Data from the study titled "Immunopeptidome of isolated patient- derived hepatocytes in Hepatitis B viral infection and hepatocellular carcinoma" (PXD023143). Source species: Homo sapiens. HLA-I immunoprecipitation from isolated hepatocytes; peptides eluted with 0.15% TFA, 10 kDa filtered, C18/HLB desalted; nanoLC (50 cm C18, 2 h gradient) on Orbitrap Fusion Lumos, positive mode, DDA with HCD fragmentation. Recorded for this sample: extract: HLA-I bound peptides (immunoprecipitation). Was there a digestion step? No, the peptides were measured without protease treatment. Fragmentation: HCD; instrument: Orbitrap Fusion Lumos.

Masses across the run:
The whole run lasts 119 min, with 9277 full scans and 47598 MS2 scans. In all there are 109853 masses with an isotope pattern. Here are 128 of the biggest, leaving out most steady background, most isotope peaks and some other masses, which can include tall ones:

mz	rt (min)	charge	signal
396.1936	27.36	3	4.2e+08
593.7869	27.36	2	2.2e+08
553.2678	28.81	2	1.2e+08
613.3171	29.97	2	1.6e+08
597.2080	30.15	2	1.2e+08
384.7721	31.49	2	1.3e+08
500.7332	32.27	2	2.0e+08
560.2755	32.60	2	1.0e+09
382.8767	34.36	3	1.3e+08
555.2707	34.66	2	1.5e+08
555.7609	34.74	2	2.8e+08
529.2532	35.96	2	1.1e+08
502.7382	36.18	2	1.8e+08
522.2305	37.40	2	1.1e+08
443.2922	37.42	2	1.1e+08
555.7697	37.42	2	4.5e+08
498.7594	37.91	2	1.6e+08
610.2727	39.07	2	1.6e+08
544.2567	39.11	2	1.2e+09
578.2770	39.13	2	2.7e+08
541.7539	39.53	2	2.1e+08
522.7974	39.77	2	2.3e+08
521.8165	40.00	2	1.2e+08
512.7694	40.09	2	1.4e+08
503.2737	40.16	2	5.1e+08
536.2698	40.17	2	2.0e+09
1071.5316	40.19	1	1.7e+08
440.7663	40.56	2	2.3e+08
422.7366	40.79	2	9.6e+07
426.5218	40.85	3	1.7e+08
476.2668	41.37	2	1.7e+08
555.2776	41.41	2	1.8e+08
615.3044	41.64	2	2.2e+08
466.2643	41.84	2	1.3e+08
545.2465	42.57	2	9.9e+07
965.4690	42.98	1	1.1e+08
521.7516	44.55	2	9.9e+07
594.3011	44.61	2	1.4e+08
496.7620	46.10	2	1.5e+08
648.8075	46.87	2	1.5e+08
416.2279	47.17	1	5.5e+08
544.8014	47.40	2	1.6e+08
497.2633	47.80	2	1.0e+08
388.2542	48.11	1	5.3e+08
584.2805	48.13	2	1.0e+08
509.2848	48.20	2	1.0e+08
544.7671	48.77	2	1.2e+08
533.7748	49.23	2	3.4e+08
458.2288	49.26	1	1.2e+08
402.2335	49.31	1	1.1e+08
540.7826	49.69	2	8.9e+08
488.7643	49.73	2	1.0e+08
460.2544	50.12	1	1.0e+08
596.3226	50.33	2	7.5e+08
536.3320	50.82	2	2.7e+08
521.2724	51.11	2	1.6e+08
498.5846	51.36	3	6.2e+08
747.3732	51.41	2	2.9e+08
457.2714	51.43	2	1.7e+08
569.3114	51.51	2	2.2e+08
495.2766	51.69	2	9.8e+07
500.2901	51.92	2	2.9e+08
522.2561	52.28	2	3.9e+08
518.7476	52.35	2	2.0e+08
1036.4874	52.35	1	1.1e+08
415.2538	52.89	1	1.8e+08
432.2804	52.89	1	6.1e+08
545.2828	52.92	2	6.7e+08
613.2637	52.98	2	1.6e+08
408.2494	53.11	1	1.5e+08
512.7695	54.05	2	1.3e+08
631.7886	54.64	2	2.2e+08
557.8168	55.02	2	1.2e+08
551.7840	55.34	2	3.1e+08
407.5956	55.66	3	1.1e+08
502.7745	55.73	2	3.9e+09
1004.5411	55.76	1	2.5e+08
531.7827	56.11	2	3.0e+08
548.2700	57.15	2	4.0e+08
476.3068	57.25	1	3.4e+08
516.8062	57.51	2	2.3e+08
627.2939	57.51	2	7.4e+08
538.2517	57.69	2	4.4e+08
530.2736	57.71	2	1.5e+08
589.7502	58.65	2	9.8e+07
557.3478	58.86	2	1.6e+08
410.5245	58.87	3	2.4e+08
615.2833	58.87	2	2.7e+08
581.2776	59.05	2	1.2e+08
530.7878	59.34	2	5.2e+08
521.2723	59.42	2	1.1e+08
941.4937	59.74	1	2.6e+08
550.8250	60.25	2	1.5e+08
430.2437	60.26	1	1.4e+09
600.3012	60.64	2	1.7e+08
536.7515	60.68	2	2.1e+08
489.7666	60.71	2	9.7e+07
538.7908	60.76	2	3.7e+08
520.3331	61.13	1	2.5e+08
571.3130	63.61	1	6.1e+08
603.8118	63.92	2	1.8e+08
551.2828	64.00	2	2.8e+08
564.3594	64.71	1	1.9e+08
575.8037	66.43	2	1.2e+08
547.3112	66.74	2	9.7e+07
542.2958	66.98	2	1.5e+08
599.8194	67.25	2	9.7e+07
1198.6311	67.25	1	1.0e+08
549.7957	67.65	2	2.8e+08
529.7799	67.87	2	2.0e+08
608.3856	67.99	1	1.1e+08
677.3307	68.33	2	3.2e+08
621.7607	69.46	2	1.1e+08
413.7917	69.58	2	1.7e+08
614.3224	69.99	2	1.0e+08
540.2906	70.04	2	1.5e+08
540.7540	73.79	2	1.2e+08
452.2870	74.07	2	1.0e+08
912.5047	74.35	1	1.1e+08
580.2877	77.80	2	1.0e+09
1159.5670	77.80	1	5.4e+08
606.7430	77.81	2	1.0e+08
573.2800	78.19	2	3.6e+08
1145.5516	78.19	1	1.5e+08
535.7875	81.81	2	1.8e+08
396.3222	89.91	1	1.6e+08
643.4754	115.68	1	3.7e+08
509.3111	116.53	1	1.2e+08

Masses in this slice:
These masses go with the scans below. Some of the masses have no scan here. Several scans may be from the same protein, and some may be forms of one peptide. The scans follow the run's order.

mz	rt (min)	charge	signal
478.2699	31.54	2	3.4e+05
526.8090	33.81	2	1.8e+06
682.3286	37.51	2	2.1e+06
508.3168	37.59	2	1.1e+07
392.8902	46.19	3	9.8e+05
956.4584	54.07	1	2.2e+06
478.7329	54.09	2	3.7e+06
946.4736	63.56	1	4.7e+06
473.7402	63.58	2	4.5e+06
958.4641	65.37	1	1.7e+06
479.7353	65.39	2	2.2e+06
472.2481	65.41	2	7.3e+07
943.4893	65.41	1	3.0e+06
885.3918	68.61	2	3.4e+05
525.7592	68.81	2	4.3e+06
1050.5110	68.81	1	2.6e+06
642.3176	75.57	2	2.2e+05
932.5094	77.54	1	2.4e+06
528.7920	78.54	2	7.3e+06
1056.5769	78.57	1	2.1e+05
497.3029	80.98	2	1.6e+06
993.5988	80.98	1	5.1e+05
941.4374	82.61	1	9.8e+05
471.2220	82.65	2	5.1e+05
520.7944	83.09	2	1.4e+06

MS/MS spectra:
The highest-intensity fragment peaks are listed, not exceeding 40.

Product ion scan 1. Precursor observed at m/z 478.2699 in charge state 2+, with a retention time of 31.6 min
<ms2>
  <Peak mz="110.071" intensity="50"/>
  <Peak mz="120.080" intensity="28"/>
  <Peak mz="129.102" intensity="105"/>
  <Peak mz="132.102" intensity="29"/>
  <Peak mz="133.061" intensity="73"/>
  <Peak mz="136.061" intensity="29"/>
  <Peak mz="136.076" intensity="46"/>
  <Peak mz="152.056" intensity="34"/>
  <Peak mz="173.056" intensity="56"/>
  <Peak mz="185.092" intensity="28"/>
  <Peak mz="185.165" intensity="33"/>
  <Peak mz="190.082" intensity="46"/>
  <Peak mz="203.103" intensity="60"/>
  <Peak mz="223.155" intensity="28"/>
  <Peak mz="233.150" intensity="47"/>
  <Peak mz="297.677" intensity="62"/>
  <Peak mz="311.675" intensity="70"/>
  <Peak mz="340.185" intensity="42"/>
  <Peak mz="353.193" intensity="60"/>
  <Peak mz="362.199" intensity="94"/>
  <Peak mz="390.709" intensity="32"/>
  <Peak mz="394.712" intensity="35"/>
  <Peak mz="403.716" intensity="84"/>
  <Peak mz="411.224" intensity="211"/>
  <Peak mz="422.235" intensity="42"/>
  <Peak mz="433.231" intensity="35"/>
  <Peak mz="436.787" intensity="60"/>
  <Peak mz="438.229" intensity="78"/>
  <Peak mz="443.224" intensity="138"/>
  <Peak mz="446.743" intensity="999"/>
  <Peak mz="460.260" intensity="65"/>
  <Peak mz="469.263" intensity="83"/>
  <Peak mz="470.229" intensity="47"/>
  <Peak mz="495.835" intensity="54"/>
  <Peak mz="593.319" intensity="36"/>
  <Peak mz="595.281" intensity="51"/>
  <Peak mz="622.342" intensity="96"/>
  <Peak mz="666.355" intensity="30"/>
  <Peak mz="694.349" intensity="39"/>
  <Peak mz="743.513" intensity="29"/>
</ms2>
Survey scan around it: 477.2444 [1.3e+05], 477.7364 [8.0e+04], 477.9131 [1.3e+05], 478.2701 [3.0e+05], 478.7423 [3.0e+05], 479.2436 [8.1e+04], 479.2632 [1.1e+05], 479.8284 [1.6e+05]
Hits:
#1 NTRLHTTL: tentative
Assignments: y1 at 132.102, y2 at 233.150, b5 at 622.342, b5(2+) at 311.675, b6(2+) at 362.199, b6-H2O(2+) at 353.193, b7-H2O(2+) at 403.716, prec-H2O(2+) at 469.263, immonium H at 110.071

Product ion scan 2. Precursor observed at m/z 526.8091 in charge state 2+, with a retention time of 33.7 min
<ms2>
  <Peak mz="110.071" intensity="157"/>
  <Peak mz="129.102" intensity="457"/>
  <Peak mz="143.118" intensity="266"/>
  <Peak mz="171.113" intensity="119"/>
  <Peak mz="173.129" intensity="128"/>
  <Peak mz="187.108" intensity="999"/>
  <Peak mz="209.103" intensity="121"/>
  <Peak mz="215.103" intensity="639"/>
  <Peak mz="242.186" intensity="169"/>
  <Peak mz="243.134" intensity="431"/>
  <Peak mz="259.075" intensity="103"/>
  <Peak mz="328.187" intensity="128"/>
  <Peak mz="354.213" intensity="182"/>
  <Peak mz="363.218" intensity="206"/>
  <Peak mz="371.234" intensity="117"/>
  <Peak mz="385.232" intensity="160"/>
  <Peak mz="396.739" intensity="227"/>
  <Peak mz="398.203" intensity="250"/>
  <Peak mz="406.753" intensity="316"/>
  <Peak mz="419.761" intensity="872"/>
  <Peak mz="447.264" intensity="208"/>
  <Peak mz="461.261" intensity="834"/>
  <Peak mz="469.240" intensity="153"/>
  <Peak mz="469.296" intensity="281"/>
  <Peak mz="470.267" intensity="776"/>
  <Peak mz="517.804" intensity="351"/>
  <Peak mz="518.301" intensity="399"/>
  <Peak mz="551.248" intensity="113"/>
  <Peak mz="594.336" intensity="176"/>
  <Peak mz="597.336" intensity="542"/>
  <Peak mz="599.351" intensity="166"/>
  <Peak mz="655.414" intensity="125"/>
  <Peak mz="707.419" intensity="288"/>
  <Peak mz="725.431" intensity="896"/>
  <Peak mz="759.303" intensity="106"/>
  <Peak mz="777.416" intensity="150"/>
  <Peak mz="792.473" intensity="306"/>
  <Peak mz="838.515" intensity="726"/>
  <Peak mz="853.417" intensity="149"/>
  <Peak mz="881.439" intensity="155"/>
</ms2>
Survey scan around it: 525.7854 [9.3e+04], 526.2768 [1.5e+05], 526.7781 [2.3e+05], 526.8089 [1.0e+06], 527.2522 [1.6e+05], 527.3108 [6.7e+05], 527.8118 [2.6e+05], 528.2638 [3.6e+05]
Hits:
#1 DVLKKAHEL: confident
Assignments: y3 at 398.203, y4 at 469.240, y5 at 597.336, y6 at 725.431, y6(2+) at 363.218, y7 at 838.515, y7(2+) at 419.761, y8(2+) at 469.296, b2 at 215.103, b3 at 328.187, b6 at 655.414, b7 at 792.473, b7(2+) at 396.739, b8(2+) at 461.261, y2-H2O at 243.134, y6-H2O at 707.419, y6-H2O(2+) at 354.213, a2 at 187.108, prec-H2O(2+) at 517.804, prec-NH3(2+) at 518.301, internal-AH at 209.103, internal-LK at 242.186, immonium H at 110.071

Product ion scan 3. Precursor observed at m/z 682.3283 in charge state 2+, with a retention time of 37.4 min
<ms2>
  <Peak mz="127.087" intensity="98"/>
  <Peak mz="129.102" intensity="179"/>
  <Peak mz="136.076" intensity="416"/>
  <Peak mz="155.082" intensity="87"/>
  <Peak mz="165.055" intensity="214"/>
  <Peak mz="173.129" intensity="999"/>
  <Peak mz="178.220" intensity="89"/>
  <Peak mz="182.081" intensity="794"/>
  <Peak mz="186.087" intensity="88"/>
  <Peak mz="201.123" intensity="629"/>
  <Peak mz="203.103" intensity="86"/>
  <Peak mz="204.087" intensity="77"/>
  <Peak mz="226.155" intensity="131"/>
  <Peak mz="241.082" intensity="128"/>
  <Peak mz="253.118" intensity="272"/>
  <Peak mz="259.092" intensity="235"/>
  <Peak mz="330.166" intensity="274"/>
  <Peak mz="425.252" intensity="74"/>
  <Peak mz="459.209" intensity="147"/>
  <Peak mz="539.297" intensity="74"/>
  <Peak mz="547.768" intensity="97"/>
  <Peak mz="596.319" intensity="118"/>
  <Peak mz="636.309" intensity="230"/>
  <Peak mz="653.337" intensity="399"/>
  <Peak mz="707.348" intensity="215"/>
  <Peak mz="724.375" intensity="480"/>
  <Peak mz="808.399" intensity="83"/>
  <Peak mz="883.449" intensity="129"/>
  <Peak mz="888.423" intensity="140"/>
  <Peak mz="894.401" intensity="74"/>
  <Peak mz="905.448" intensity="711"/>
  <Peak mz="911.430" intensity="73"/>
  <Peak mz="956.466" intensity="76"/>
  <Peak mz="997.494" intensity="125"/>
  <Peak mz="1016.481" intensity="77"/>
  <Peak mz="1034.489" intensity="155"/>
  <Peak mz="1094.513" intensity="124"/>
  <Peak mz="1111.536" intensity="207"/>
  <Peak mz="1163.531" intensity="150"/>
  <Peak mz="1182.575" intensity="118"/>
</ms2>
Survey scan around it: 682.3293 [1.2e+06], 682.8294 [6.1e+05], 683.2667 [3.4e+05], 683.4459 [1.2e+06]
Hits:
#1 SLEEPKQANGGAY: confident
Assignments: y1 at 182.081, y2 at 253.118, y8 at 808.399, y9 at 905.448, y10 at 1034.489, y11 at 1163.531, b2 at 201.123, b3 at 330.166, b4 at 459.209, b8 at 883.449, b9 at 997.494, b11 at 1111.536, b12 at 1182.575, y9-NH3 at 888.423, y10-H2O at 1016.481, b11-NH3 at 1094.513, a2 at 173.129, internal-AN at 186.087, internal-PK at 226.155, internal-EE-H2O at 241.082, internal-EE at 259.092, internal-PKQA at 425.252, internal-PKQAN at 539.297, internal-PKQANG at 596.319, immonium Y at 136.076

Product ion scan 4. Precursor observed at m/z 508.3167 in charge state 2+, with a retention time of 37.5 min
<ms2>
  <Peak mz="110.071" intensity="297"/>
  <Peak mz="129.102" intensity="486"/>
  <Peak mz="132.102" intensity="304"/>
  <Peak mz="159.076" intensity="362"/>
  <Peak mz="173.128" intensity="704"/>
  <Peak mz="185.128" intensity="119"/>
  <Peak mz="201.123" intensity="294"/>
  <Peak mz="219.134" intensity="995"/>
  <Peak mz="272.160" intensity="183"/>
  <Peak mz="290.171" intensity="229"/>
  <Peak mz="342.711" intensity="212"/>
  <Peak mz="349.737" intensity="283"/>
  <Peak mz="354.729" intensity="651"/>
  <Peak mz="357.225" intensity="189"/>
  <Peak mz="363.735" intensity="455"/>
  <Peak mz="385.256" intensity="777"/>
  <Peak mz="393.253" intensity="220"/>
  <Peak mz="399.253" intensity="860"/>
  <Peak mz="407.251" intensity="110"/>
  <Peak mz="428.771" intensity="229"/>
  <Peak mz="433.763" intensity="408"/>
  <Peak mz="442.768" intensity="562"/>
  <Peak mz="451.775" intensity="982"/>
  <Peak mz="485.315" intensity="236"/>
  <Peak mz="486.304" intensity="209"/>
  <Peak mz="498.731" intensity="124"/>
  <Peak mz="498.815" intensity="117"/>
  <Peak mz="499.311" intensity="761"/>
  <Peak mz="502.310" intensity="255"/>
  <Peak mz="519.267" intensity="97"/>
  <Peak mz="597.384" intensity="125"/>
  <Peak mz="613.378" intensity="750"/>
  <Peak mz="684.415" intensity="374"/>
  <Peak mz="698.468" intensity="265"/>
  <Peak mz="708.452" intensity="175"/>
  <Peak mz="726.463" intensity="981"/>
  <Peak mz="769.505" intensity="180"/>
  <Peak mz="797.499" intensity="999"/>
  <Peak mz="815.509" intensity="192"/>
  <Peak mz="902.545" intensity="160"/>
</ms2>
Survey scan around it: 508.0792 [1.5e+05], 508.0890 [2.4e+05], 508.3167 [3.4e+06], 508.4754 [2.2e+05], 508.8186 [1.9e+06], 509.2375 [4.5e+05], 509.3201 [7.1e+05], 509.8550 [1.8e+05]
Hits:
#1 TVRQKIASL: confident
Assignments: y1 at 132.102, y2 at 219.134, y3 at 290.171, y7 at 815.509, b2 at 201.123, b3 at 357.225, b5 at 613.378, b6 at 726.463, b6(2+) at 363.735, b7 at 797.499, b7(2+) at 399.253, b8(2+) at 442.768, y3-H2O at 272.160, b6-H2O at 708.452, b6-H2O(2+) at 354.729, b8-H2O(2+) at 433.763, a2 at 173.128, a6 at 698.468, a7 at 769.505, prec-H2O(2+) at 499.311, internal-AS at 159.076, internal-IA at 185.128

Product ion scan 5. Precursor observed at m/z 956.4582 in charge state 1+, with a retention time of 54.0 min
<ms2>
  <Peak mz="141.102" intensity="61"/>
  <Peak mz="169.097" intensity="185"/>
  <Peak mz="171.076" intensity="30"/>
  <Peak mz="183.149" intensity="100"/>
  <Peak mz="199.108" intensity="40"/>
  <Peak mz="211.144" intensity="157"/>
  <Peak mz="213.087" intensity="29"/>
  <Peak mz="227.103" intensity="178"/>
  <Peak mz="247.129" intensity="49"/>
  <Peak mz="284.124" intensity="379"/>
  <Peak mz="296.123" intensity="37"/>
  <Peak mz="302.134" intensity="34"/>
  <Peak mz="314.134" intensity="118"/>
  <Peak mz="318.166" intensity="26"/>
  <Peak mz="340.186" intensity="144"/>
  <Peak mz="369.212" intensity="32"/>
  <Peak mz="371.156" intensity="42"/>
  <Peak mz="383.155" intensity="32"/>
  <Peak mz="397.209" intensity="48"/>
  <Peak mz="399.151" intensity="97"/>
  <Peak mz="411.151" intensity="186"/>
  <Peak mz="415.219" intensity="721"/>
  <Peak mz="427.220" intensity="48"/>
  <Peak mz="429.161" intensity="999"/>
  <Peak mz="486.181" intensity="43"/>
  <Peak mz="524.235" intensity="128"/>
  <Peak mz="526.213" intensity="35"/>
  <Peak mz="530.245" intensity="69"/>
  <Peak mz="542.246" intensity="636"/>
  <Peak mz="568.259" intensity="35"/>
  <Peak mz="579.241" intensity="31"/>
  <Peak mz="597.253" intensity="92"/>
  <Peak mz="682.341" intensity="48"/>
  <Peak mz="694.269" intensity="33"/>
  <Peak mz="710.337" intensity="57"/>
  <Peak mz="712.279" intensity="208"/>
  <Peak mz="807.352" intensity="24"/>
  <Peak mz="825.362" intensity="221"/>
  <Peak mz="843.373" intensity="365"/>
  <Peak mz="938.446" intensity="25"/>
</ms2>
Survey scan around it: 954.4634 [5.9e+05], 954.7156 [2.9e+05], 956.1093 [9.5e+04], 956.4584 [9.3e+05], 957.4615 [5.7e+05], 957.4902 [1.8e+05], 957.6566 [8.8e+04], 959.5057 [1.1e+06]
Hits:
#1 IPESDPADL: confident
Assignments: y2 at 247.129, y3 at 318.166, y4 at 415.219, y5 at 530.245, y8 at 843.373, b2 at 211.144, b3 at 340.186, b4 at 427.220, b5 at 542.246, b7 at 710.337, b8 at 825.362, y4-H2O at 397.209, b5-H2O at 524.235, b8-H2O at 807.352, a2 at 183.149, a7 at 682.341, prec-H2O at 938.446, internal-PA-CO at 141.102, internal-PA at 169.097, internal-PE-CO at 199.108, internal-DP at 213.087, internal-PE at 227.103, internal-DPA at 284.124, internal-PES-H2O at 296.123, internal-PES at 314.134, internal-SDPA at 371.156, internal-DPAD at 399.151, internal-PESD at 429.161, internal-PESDP at 526.213, internal-PESDPA at 597.253

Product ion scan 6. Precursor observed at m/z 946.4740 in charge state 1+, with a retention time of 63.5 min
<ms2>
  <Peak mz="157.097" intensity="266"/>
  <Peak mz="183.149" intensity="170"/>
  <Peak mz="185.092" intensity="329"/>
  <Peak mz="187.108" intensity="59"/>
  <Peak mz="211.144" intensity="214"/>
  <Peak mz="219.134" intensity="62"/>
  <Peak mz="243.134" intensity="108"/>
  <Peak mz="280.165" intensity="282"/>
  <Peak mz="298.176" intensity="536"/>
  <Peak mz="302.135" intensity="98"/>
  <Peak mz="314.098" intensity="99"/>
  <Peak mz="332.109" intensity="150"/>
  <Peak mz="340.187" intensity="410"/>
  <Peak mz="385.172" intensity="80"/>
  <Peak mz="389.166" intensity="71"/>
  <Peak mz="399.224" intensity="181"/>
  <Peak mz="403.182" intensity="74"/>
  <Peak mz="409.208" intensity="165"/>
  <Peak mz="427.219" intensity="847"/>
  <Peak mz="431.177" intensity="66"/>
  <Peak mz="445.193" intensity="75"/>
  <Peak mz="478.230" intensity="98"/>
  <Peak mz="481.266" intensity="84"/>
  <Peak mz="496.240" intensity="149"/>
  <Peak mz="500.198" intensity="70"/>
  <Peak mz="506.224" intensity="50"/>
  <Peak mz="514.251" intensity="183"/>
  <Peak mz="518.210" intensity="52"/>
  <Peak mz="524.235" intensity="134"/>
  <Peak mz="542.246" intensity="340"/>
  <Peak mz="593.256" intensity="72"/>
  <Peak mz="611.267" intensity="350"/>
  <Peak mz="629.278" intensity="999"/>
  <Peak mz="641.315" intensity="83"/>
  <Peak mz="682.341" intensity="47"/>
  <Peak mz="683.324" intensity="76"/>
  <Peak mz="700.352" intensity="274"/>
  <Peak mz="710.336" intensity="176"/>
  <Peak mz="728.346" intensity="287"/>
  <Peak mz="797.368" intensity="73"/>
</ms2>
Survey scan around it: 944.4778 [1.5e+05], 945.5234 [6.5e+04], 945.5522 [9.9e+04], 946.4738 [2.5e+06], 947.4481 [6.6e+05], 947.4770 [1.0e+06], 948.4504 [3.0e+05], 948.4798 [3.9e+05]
Hits:
#1 SPLESDVSL: confident
Assignments: y2 at 219.134, b2 at 185.092, b3 at 298.176, b4 at 427.219, b5 at 514.251, b6 at 629.278, b7 at 728.346, b4-H2O at 409.208, b5-H2O at 496.240, b6-H2O at 611.267, b7-H2O at 710.336, b8-H2O at 797.368, a2 at 157.097, a4 at 399.224, a7 at 700.352, internal-PL-CO at 183.149, internal-VS at 187.108, internal-PL at 211.144, internal-LE at 243.134, internal-SDV at 302.135, internal-ESD-H2O at 314.098, internal-ESD at 332.109, internal-PLE at 340.187, internal-SDVS at 389.166, internal-ESDV at 431.177, internal-LESD at 445.193, internal-PLESD at 542.246, internal-PLESDV at 641.315

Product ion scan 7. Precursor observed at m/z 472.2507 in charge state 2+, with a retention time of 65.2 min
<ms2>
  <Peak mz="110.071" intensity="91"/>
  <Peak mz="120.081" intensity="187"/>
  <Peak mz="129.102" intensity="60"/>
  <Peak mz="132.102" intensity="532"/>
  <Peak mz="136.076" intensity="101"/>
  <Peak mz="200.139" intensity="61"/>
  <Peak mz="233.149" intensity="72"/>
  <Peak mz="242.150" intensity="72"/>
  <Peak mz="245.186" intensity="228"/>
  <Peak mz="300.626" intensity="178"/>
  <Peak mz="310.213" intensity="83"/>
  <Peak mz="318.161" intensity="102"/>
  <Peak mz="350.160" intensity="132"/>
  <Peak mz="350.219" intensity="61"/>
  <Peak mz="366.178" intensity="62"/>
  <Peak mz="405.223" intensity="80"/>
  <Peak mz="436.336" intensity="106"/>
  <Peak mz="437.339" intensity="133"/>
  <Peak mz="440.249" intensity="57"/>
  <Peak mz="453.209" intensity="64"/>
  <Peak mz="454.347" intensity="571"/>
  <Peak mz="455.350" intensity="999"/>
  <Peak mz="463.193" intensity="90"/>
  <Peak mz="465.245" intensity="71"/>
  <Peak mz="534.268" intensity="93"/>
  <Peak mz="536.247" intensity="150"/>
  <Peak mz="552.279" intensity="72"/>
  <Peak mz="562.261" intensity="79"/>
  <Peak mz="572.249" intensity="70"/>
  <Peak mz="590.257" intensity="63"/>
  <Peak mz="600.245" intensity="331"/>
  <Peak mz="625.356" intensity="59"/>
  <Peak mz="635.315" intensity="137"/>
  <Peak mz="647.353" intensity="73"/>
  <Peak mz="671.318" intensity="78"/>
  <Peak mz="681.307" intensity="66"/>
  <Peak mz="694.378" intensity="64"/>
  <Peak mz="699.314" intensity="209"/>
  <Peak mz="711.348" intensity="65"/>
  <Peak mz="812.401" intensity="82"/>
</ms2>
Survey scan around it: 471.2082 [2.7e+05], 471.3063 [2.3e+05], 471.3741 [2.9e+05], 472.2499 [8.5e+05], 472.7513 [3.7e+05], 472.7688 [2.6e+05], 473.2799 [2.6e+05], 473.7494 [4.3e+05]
Hits:
#1 M(+15.99)SDLHVLL: confident
Assignments: y1 at 132.102, y2 at 245.186, b5 at 600.245, b5(2+) at 300.626, b6 at 699.314, b6(2+) at 350.160, b7 at 812.401, b5-CH4SO at 536.247, b6-CH4SO at 635.315, b6-H2O at 681.307, a5 at 572.249, a6 at 671.318, prec-CH4SO(2+) at 440.249, internal-LHV at 350.219, internal-DLH at 366.178, internal-SDLH at 453.209, internal-DLHV at 465.245, immonium H at 110.071

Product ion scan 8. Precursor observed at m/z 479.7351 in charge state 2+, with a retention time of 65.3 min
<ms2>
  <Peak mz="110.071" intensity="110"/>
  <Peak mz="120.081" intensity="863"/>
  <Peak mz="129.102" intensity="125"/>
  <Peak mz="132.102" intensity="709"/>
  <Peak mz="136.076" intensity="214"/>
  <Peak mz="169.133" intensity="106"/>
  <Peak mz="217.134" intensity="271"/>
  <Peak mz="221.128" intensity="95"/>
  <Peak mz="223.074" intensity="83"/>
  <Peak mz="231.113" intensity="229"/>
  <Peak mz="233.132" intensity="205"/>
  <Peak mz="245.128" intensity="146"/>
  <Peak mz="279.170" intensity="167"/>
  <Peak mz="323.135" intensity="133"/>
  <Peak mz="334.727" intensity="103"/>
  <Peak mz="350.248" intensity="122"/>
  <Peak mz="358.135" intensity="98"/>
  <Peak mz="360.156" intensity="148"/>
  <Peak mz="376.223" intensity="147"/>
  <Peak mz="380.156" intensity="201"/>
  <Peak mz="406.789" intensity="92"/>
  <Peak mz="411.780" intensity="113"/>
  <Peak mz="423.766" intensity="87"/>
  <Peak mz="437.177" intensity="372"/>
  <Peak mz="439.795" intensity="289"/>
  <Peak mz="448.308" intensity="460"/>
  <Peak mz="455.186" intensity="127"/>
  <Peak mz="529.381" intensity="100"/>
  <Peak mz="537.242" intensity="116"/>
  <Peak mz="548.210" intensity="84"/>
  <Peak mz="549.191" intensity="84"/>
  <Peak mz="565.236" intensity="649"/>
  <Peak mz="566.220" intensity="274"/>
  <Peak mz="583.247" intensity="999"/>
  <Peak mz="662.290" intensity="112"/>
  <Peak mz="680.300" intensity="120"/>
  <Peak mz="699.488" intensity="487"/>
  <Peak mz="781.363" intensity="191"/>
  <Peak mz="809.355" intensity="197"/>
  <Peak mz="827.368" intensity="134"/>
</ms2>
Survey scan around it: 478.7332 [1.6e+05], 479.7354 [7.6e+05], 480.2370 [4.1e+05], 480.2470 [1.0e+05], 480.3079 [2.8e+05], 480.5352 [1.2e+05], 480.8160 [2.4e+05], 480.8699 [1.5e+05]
Hits:
#1 QPNGGEPFL: fairly confident
Assignments: y1 at 132.102, y2 at 279.170, y3 at 376.223, b6 at 583.247, b7 at 680.300, b8 at 827.368, b3-NH3 at 323.135, b4-NH3 at 380.156, b5-NH3 at 437.177, b6-H2O at 565.236, b6-NH3 at 566.220, b7-H2O at 662.290, b8-H2O at 809.355, internal-PF-CO at 217.134, internal-PF at 245.128, internal-NGGE at 358.135, internal-PNGGE at 455.186, immonium F at 120.081

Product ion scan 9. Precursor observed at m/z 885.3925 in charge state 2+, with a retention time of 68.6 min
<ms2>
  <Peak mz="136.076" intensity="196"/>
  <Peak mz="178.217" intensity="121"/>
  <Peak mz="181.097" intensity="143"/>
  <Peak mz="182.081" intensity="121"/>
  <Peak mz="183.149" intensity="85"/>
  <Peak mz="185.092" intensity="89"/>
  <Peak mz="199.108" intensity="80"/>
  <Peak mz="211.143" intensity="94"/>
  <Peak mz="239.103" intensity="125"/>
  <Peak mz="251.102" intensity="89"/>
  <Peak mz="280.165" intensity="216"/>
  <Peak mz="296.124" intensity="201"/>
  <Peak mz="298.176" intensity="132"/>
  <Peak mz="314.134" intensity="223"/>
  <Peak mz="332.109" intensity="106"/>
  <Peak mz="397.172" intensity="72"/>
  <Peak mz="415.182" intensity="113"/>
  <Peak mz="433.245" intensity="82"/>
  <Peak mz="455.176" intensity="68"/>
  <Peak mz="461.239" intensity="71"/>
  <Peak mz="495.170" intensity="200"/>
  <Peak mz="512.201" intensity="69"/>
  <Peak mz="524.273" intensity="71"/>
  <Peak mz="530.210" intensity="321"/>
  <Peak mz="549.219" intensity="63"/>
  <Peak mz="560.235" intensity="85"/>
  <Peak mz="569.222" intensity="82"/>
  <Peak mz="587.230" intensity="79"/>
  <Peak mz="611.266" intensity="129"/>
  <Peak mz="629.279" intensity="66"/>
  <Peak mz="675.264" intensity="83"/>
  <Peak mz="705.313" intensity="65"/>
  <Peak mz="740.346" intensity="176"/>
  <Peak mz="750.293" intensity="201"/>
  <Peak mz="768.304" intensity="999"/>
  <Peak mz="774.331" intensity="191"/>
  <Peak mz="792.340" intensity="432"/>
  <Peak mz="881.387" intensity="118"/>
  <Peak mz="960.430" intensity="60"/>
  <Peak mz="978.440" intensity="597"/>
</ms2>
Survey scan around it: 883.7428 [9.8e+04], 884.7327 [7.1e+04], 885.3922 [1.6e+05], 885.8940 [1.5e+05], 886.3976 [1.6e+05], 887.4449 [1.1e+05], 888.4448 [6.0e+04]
Hits:
#1 YSEDPTVPLPSETDGY: confident
Assignments: y1 at 182.081, y2 at 239.103, y4 at 455.176, y7 at 768.304, y8 at 881.387, y9 at 978.440, b2 at 251.102, b4 at 495.170, b7 at 792.340, y7-H2O at 750.293, y9-H2O at 960.430, b6-H2O at 675.264, b7-H2O at 774.331, internal-PT-H2O at 181.097, internal-PL-CO at 183.149, internal-PS at 185.092, internal-PT at 199.108, internal-PL at 211.143, internal-PTV-H2O at 280.165, internal-DPT-H2O at 296.124, internal-PTV at 298.176, internal-DPT at 314.134, internal-SED at 332.109, internal-PSET at 415.182, internal-PLPSE at 524.273, internal-PSETD at 530.210, internal-PSETDG at 587.230, immonium Y at 136.076

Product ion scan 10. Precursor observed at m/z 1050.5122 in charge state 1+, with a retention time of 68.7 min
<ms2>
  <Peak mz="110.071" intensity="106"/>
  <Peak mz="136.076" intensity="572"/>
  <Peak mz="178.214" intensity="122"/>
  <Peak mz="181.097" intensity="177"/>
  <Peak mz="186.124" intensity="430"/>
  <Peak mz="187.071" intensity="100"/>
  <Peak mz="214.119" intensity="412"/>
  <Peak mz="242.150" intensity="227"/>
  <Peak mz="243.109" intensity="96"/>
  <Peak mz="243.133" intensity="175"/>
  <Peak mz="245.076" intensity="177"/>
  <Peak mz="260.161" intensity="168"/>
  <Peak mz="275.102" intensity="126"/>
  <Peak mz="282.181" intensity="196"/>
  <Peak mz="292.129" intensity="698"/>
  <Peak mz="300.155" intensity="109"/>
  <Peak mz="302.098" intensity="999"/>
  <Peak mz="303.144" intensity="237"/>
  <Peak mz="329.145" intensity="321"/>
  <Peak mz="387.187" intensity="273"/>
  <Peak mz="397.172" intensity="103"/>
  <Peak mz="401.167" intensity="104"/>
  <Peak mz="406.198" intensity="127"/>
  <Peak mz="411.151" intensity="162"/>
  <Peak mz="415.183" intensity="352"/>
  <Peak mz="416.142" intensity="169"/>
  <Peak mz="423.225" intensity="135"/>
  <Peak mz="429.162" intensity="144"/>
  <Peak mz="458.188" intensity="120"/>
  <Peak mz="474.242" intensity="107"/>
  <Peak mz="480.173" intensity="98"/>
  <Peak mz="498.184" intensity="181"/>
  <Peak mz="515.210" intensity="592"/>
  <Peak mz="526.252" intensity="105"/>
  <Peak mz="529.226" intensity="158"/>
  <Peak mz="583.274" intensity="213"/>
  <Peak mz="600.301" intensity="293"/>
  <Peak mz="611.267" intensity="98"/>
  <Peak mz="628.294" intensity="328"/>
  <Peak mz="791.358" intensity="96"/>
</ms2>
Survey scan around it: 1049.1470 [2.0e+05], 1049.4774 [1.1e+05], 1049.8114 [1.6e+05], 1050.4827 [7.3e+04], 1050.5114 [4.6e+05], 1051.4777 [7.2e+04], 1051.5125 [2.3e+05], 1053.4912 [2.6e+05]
Hits:
#1 NVDEGIYQL: confident
Assignments: y2 at 260.161, y3 at 423.225, b2 at 214.119, b3 at 329.145, b4 at 458.188, b5 at 515.210, b6 at 628.294, b7 at 791.358, y2-H2O at 242.150, b5-NH3 at 498.184, b6-NH3 at 611.267, a2 at 186.124, a6 at 600.301, internal-EGI at 300.155, internal-DEG at 302.098, internal-VDEG at 401.167, internal-DEGI at 415.183, immonium Y at 136.076

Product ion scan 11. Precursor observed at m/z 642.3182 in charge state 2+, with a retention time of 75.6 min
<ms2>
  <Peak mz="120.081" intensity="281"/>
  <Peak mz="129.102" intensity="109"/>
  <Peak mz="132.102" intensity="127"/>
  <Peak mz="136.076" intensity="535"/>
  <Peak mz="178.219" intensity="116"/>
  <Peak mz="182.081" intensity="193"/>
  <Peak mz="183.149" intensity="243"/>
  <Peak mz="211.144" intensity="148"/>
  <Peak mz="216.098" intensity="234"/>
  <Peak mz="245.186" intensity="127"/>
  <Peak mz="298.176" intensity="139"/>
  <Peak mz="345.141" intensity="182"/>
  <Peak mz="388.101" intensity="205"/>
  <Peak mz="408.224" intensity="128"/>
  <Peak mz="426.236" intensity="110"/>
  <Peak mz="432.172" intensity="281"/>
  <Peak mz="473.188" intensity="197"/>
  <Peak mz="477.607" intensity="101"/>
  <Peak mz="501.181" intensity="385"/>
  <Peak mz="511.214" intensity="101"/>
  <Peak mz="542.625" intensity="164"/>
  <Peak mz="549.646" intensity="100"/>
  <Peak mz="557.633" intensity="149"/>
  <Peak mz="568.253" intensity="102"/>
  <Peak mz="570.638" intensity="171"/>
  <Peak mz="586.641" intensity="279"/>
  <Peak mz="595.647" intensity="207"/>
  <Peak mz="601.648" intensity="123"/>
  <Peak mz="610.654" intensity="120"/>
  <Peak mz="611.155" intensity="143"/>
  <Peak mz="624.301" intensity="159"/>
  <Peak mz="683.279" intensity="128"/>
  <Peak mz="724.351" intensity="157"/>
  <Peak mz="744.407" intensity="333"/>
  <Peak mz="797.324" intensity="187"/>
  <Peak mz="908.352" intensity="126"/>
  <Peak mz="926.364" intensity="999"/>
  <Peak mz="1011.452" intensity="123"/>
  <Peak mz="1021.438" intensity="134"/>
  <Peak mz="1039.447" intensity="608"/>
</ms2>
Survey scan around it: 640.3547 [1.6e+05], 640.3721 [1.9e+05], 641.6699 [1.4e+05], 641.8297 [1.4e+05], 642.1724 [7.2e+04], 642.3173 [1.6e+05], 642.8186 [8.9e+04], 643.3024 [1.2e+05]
Hits:
#1 HPDAFDNELIL: confident
Assignments: y1 at 132.102, y2 at 245.186, b5 at 568.253, b6 at 683.279, b7 at 797.324, b8 at 926.364, b9 at 1039.447, b8-H2O at 908.352, b9-H2O at 1021.438, a9 at 1011.452, immonium F at 120.081

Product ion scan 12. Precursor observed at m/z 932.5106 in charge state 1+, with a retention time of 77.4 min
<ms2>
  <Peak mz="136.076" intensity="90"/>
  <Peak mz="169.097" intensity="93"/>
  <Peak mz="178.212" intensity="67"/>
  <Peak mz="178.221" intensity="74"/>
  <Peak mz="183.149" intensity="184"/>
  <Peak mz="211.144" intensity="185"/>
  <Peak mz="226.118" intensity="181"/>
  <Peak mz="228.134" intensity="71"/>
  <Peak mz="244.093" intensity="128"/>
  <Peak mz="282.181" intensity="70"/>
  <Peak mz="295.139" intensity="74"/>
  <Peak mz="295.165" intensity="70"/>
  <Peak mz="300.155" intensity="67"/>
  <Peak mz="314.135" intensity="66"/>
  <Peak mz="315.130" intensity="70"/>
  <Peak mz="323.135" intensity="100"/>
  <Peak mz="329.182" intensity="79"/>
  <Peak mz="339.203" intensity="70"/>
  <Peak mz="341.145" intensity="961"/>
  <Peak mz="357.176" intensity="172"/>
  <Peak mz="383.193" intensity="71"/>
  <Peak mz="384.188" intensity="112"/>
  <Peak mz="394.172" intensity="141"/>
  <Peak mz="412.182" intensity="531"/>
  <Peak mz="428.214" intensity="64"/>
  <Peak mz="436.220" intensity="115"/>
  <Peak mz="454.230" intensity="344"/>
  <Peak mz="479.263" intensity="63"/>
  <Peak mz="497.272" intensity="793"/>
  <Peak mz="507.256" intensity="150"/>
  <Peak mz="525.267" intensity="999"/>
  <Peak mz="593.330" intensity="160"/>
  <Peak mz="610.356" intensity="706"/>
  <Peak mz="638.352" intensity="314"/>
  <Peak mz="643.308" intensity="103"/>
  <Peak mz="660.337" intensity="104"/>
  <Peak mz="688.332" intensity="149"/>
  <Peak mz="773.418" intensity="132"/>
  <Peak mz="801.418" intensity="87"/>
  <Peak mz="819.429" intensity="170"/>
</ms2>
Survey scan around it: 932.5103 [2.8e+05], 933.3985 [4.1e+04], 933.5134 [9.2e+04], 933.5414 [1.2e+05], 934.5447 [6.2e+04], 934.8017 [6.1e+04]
Hits:
#1 LPAGDALYL: confident
Assignments: y2 at 295.165, y8 at 819.429, b2 at 211.144, b3 at 282.181, b4 at 339.203, b5 at 454.230, b6 at 525.267, b7 at 638.352, b8 at 801.418, b5-H2O at 436.220, b6-H2O at 507.256, a2 at 183.149, a6 at 497.272, a7 at 610.356, a8 at 773.418, internal-PAG at 226.118, internal-AGD at 244.093, internal-DAL at 300.155, internal-AGDA at 315.130, internal-PAGD at 341.145, internal-GDAL at 357.176, internal-PAGDA at 412.182, immonium Y at 136.076

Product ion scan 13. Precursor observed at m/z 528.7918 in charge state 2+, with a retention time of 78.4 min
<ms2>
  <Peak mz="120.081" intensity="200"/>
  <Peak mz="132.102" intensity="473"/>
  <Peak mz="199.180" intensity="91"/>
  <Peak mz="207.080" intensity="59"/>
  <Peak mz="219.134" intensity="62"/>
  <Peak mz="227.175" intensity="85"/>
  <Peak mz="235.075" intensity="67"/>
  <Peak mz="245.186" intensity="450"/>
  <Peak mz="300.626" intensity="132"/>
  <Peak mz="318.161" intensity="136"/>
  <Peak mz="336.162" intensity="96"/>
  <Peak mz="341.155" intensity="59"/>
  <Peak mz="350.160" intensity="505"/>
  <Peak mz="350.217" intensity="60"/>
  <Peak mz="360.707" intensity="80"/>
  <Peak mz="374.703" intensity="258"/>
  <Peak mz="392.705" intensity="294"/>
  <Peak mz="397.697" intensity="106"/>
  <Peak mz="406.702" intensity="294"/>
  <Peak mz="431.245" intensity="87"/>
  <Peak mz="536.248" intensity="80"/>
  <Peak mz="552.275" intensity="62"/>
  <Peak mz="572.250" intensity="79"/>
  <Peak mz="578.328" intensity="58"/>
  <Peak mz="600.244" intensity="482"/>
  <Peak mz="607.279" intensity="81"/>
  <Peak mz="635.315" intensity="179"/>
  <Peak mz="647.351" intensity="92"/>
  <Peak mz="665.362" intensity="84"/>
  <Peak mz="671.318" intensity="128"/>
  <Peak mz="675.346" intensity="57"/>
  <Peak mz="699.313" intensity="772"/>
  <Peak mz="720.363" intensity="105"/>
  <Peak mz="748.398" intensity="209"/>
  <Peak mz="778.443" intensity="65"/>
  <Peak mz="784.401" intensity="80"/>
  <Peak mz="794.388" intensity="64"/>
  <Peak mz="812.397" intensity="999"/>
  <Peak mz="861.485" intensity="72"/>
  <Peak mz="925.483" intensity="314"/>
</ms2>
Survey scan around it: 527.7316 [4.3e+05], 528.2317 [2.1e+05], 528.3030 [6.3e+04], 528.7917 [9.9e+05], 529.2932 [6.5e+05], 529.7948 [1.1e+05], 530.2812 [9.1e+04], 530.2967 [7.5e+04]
Against scan 7, this peptide measures about 113.08 Da heavier. Shared peaks include scan 7's b5, b5(2+), b6, b6(2+), b7, y1 and y2.
Hits:
#1 M(+15.99)SDLHVLLL: confident
Assignments: y1 at 132.102, y2 at 245.186, b2 at 235.075, b5 at 600.244, b5(2+) at 300.626, b6 at 699.313, b6(2+) at 350.160, b7 at 812.397, b7(2+) at 406.702, b8 at 925.483, y2-H2O at 227.175, b5-CH4SO at 536.248, b6-CH4SO at 635.315, b6-H2O(2+) at 341.155, b7-CH4SO at 748.398, b7-H2O at 794.388, b7-H2O(2+) at 397.697, b8-CH4SO at 861.485, a2 at 207.080, a5 at 572.250, a6 at 671.318, a7 at 784.401, internal-LHV at 350.217

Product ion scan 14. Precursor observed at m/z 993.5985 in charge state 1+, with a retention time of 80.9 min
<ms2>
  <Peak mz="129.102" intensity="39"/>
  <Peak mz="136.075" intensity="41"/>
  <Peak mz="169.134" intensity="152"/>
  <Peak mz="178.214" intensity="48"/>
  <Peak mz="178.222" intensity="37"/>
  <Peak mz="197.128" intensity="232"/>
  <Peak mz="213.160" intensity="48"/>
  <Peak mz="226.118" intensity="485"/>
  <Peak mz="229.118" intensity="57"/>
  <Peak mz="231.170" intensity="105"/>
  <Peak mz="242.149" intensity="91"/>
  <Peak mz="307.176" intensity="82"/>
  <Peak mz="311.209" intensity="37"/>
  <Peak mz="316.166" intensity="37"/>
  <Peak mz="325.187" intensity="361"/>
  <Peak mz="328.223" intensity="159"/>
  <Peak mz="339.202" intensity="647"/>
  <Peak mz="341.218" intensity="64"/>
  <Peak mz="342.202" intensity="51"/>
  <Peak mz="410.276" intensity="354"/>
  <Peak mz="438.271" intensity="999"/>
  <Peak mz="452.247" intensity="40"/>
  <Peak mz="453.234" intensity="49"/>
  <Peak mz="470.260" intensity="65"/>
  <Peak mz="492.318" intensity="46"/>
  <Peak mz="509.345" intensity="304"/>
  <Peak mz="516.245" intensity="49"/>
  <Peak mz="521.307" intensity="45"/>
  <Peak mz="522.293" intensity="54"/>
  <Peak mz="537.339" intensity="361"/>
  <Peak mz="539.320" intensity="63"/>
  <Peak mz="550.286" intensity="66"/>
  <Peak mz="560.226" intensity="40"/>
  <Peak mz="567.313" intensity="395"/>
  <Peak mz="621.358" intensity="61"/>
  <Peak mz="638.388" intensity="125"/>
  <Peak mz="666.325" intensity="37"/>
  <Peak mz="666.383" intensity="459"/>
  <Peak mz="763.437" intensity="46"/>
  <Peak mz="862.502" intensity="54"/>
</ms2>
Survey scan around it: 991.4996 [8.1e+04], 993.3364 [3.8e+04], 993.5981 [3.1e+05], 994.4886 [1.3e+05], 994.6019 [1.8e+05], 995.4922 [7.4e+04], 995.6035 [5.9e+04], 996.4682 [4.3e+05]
Hits:
#1 VPQLVEPVL: confident
Assignments: y2 at 231.170, y3 at 328.223, b2 at 197.128, b3 at 325.187, b4 at 438.271, b5 at 537.339, b6 at 666.383, b7 at 763.437, b8 at 862.502, y2-H2O at 213.160, a2 at 169.134, a4 at 410.276, a5 at 509.345, a6 at 638.388, internal-PQ at 226.118, internal-VE at 229.118, internal-QL at 242.149, internal-PQL at 339.202, internal-QLV at 341.218, internal-LVE at 342.202, internal-QLVE at 470.260, internal-PQLVE at 567.313

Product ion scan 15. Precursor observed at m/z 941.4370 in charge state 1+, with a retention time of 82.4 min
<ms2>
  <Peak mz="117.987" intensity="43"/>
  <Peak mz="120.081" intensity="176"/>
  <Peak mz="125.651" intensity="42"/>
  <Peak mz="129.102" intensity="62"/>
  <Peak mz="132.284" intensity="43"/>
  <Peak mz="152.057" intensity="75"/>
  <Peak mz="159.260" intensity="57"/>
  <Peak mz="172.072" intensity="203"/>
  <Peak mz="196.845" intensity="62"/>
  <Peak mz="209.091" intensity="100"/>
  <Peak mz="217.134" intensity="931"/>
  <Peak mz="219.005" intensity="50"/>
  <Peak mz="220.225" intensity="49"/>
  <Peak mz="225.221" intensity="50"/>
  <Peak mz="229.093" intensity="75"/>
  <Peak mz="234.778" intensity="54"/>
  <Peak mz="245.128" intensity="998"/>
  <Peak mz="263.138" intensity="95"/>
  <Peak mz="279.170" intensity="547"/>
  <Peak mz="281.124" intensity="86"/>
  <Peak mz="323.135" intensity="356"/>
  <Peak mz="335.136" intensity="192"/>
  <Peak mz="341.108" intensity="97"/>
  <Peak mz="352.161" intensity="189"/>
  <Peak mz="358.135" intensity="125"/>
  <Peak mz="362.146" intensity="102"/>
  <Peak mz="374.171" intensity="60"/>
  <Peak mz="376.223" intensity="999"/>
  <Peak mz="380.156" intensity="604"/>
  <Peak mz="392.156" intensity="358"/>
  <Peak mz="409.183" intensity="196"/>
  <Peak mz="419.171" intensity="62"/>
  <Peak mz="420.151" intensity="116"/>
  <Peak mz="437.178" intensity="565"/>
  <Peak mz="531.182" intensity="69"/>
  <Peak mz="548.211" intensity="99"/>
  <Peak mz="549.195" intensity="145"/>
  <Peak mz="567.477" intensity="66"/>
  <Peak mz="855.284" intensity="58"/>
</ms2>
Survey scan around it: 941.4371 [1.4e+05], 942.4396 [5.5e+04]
Hits:
#1 (-17.03)-QPNGGEPFL: confident
Assignments: y2 at 279.170, y3 at 376.223, b2 at 209.091, b3 at 323.135, b4 at 380.156, b5 at 437.178, b4-H2O at 362.146, b5-H2O at 419.171, b5-NH3 at 420.151, b6-H2O at 548.211, b6-NH3 at 549.195, a4 at 352.161, a5 at 409.183, internal-NG at 172.072, internal-PF-CO at 217.134, internal-NGG at 229.093, internal-PF at 245.128, internal-NGGE at 358.135, internal-EPF at 374.171, immonium F at 120.081

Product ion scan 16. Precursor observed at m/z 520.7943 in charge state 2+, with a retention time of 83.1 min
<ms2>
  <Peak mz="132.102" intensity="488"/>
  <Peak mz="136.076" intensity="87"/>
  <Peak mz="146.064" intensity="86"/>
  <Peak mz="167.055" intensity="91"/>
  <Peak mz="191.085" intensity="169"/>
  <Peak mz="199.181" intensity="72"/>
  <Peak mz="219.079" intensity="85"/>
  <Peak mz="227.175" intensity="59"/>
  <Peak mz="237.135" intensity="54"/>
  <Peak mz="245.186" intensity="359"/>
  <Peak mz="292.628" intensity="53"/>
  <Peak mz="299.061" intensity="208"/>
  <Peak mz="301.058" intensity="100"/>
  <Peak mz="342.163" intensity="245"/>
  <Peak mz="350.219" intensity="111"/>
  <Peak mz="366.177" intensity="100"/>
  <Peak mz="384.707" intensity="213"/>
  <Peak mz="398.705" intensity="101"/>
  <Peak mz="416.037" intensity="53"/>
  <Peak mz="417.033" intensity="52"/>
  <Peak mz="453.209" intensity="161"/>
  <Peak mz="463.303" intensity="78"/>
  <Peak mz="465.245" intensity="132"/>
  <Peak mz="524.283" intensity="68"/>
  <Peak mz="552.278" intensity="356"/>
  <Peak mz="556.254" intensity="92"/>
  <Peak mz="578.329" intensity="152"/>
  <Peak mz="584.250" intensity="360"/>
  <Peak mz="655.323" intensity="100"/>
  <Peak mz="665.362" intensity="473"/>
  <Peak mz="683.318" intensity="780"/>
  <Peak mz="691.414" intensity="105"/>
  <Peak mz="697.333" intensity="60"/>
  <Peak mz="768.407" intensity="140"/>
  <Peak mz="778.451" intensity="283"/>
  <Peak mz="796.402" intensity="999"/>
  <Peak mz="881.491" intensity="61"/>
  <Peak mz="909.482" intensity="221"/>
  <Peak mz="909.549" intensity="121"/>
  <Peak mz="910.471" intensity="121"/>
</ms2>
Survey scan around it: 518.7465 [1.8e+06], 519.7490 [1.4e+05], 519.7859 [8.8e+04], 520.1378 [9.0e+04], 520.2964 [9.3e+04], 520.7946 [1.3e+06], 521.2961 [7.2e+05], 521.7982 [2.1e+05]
Relative to scan 13, the neutral mass is about 15.99 Da lighter. Recurring here: that scan's y1 and y2. Moved by the same mass, divided by the ion's charge: that scan's b2 to 219.079, b5 to 584.250, b5(2+) to 292.628, b6 to 683.318, b6(2+) to 342.163.
Hits:
#1 MSDLHVLLL: confident
Assignments: y1 at 132.102, y2 at 245.186, y8 at 909.549, b2 at 219.079, b5 at 584.250, b5(2+) at 292.628, b6 at 683.318, b6(2+) at 342.163, b7 at 796.402, b7(2+) at 398.705, b8 at 909.482, y2-H2O at 227.175, a2 at 191.085, a5 at 556.254, a6 at 655.323, a7 at 768.407, a8 at 881.491, internal-HV at 237.135, internal-LHV at 350.219, internal-DLH at 366.177, internal-SDLH at 453.209, internal-LHVL at 463.303, internal-DLHV at 465.245

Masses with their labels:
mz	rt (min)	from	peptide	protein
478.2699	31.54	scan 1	NTRLHTTL (only a guess)	BBS2, if the peptide is right
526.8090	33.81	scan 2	DVLKKAHEL	TCN2
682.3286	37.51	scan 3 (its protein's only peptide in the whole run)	SLEEPKQANGGAY	SDC1 (rests on one peptide)
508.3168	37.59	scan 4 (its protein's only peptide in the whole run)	TVRQKIASL	RPRD1B (rests on one peptide)
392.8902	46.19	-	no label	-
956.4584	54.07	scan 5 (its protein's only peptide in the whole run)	IPESDPADL	MTSS1 (rests on one peptide)
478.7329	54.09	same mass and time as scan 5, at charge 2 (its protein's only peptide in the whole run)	IPESDPADL	MTSS1 (rests on one peptide)
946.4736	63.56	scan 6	SPLESDVSL	BBS2
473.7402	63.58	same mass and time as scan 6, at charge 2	SPLESDVSL	BBS2
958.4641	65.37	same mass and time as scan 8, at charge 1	QPNGGEPFL	UCK2
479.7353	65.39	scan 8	QPNGGEPFL	UCK2
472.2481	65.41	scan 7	M(+15.99)SDLHVLL	HABP2
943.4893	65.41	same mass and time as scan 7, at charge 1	M(+15.99)SDLHVLL	HABP2
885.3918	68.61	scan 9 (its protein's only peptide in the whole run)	YSEDPTVPLPSETDGY	ERBB2 (rests on one peptide)
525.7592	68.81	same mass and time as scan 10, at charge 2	NVDEGIYQL	ARHGEF2
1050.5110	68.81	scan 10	NVDEGIYQL	ARHGEF2
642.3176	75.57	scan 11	HPDAFDNELIL	UCK2
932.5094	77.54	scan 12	LPAGDALYL	ARHGEF2
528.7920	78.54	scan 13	M(+15.99)SDLHVLLL	HABP2
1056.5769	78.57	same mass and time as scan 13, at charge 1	M(+15.99)SDLHVLLL	HABP2
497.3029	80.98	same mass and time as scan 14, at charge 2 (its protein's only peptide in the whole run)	VPQLVEPVL	HEXD (rests on one peptide)
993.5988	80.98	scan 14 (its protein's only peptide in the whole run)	VPQLVEPVL	HEXD (rests on one peptide)
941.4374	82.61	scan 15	(-17.03)-QPNGGEPFL	UCK2
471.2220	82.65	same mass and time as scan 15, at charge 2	(-17.03)-QPNGGEPFL	UCK2
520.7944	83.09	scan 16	MSDLHVLLL	HABP2

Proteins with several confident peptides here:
- Scans 7, 13 and 16: 2 peptides of Factor VII-activating protease (HABP2, Q14520). These scans cover residues 5-13 of its 560 residues.
- Scans 8, 11 and 15: 2 peptides of Uridine-cytidine kinase 2 (UCK2, Q9BZX2). These scans cover residues 14-22 and 85-95 of its 261 residues.
- Scans 10 and 12: 2 peptides of Rho guanine nucleotide exchange factor 2 (ARHGEF2, Q92974). These scans cover residues 428-436 and 887-895 of its 986 residues.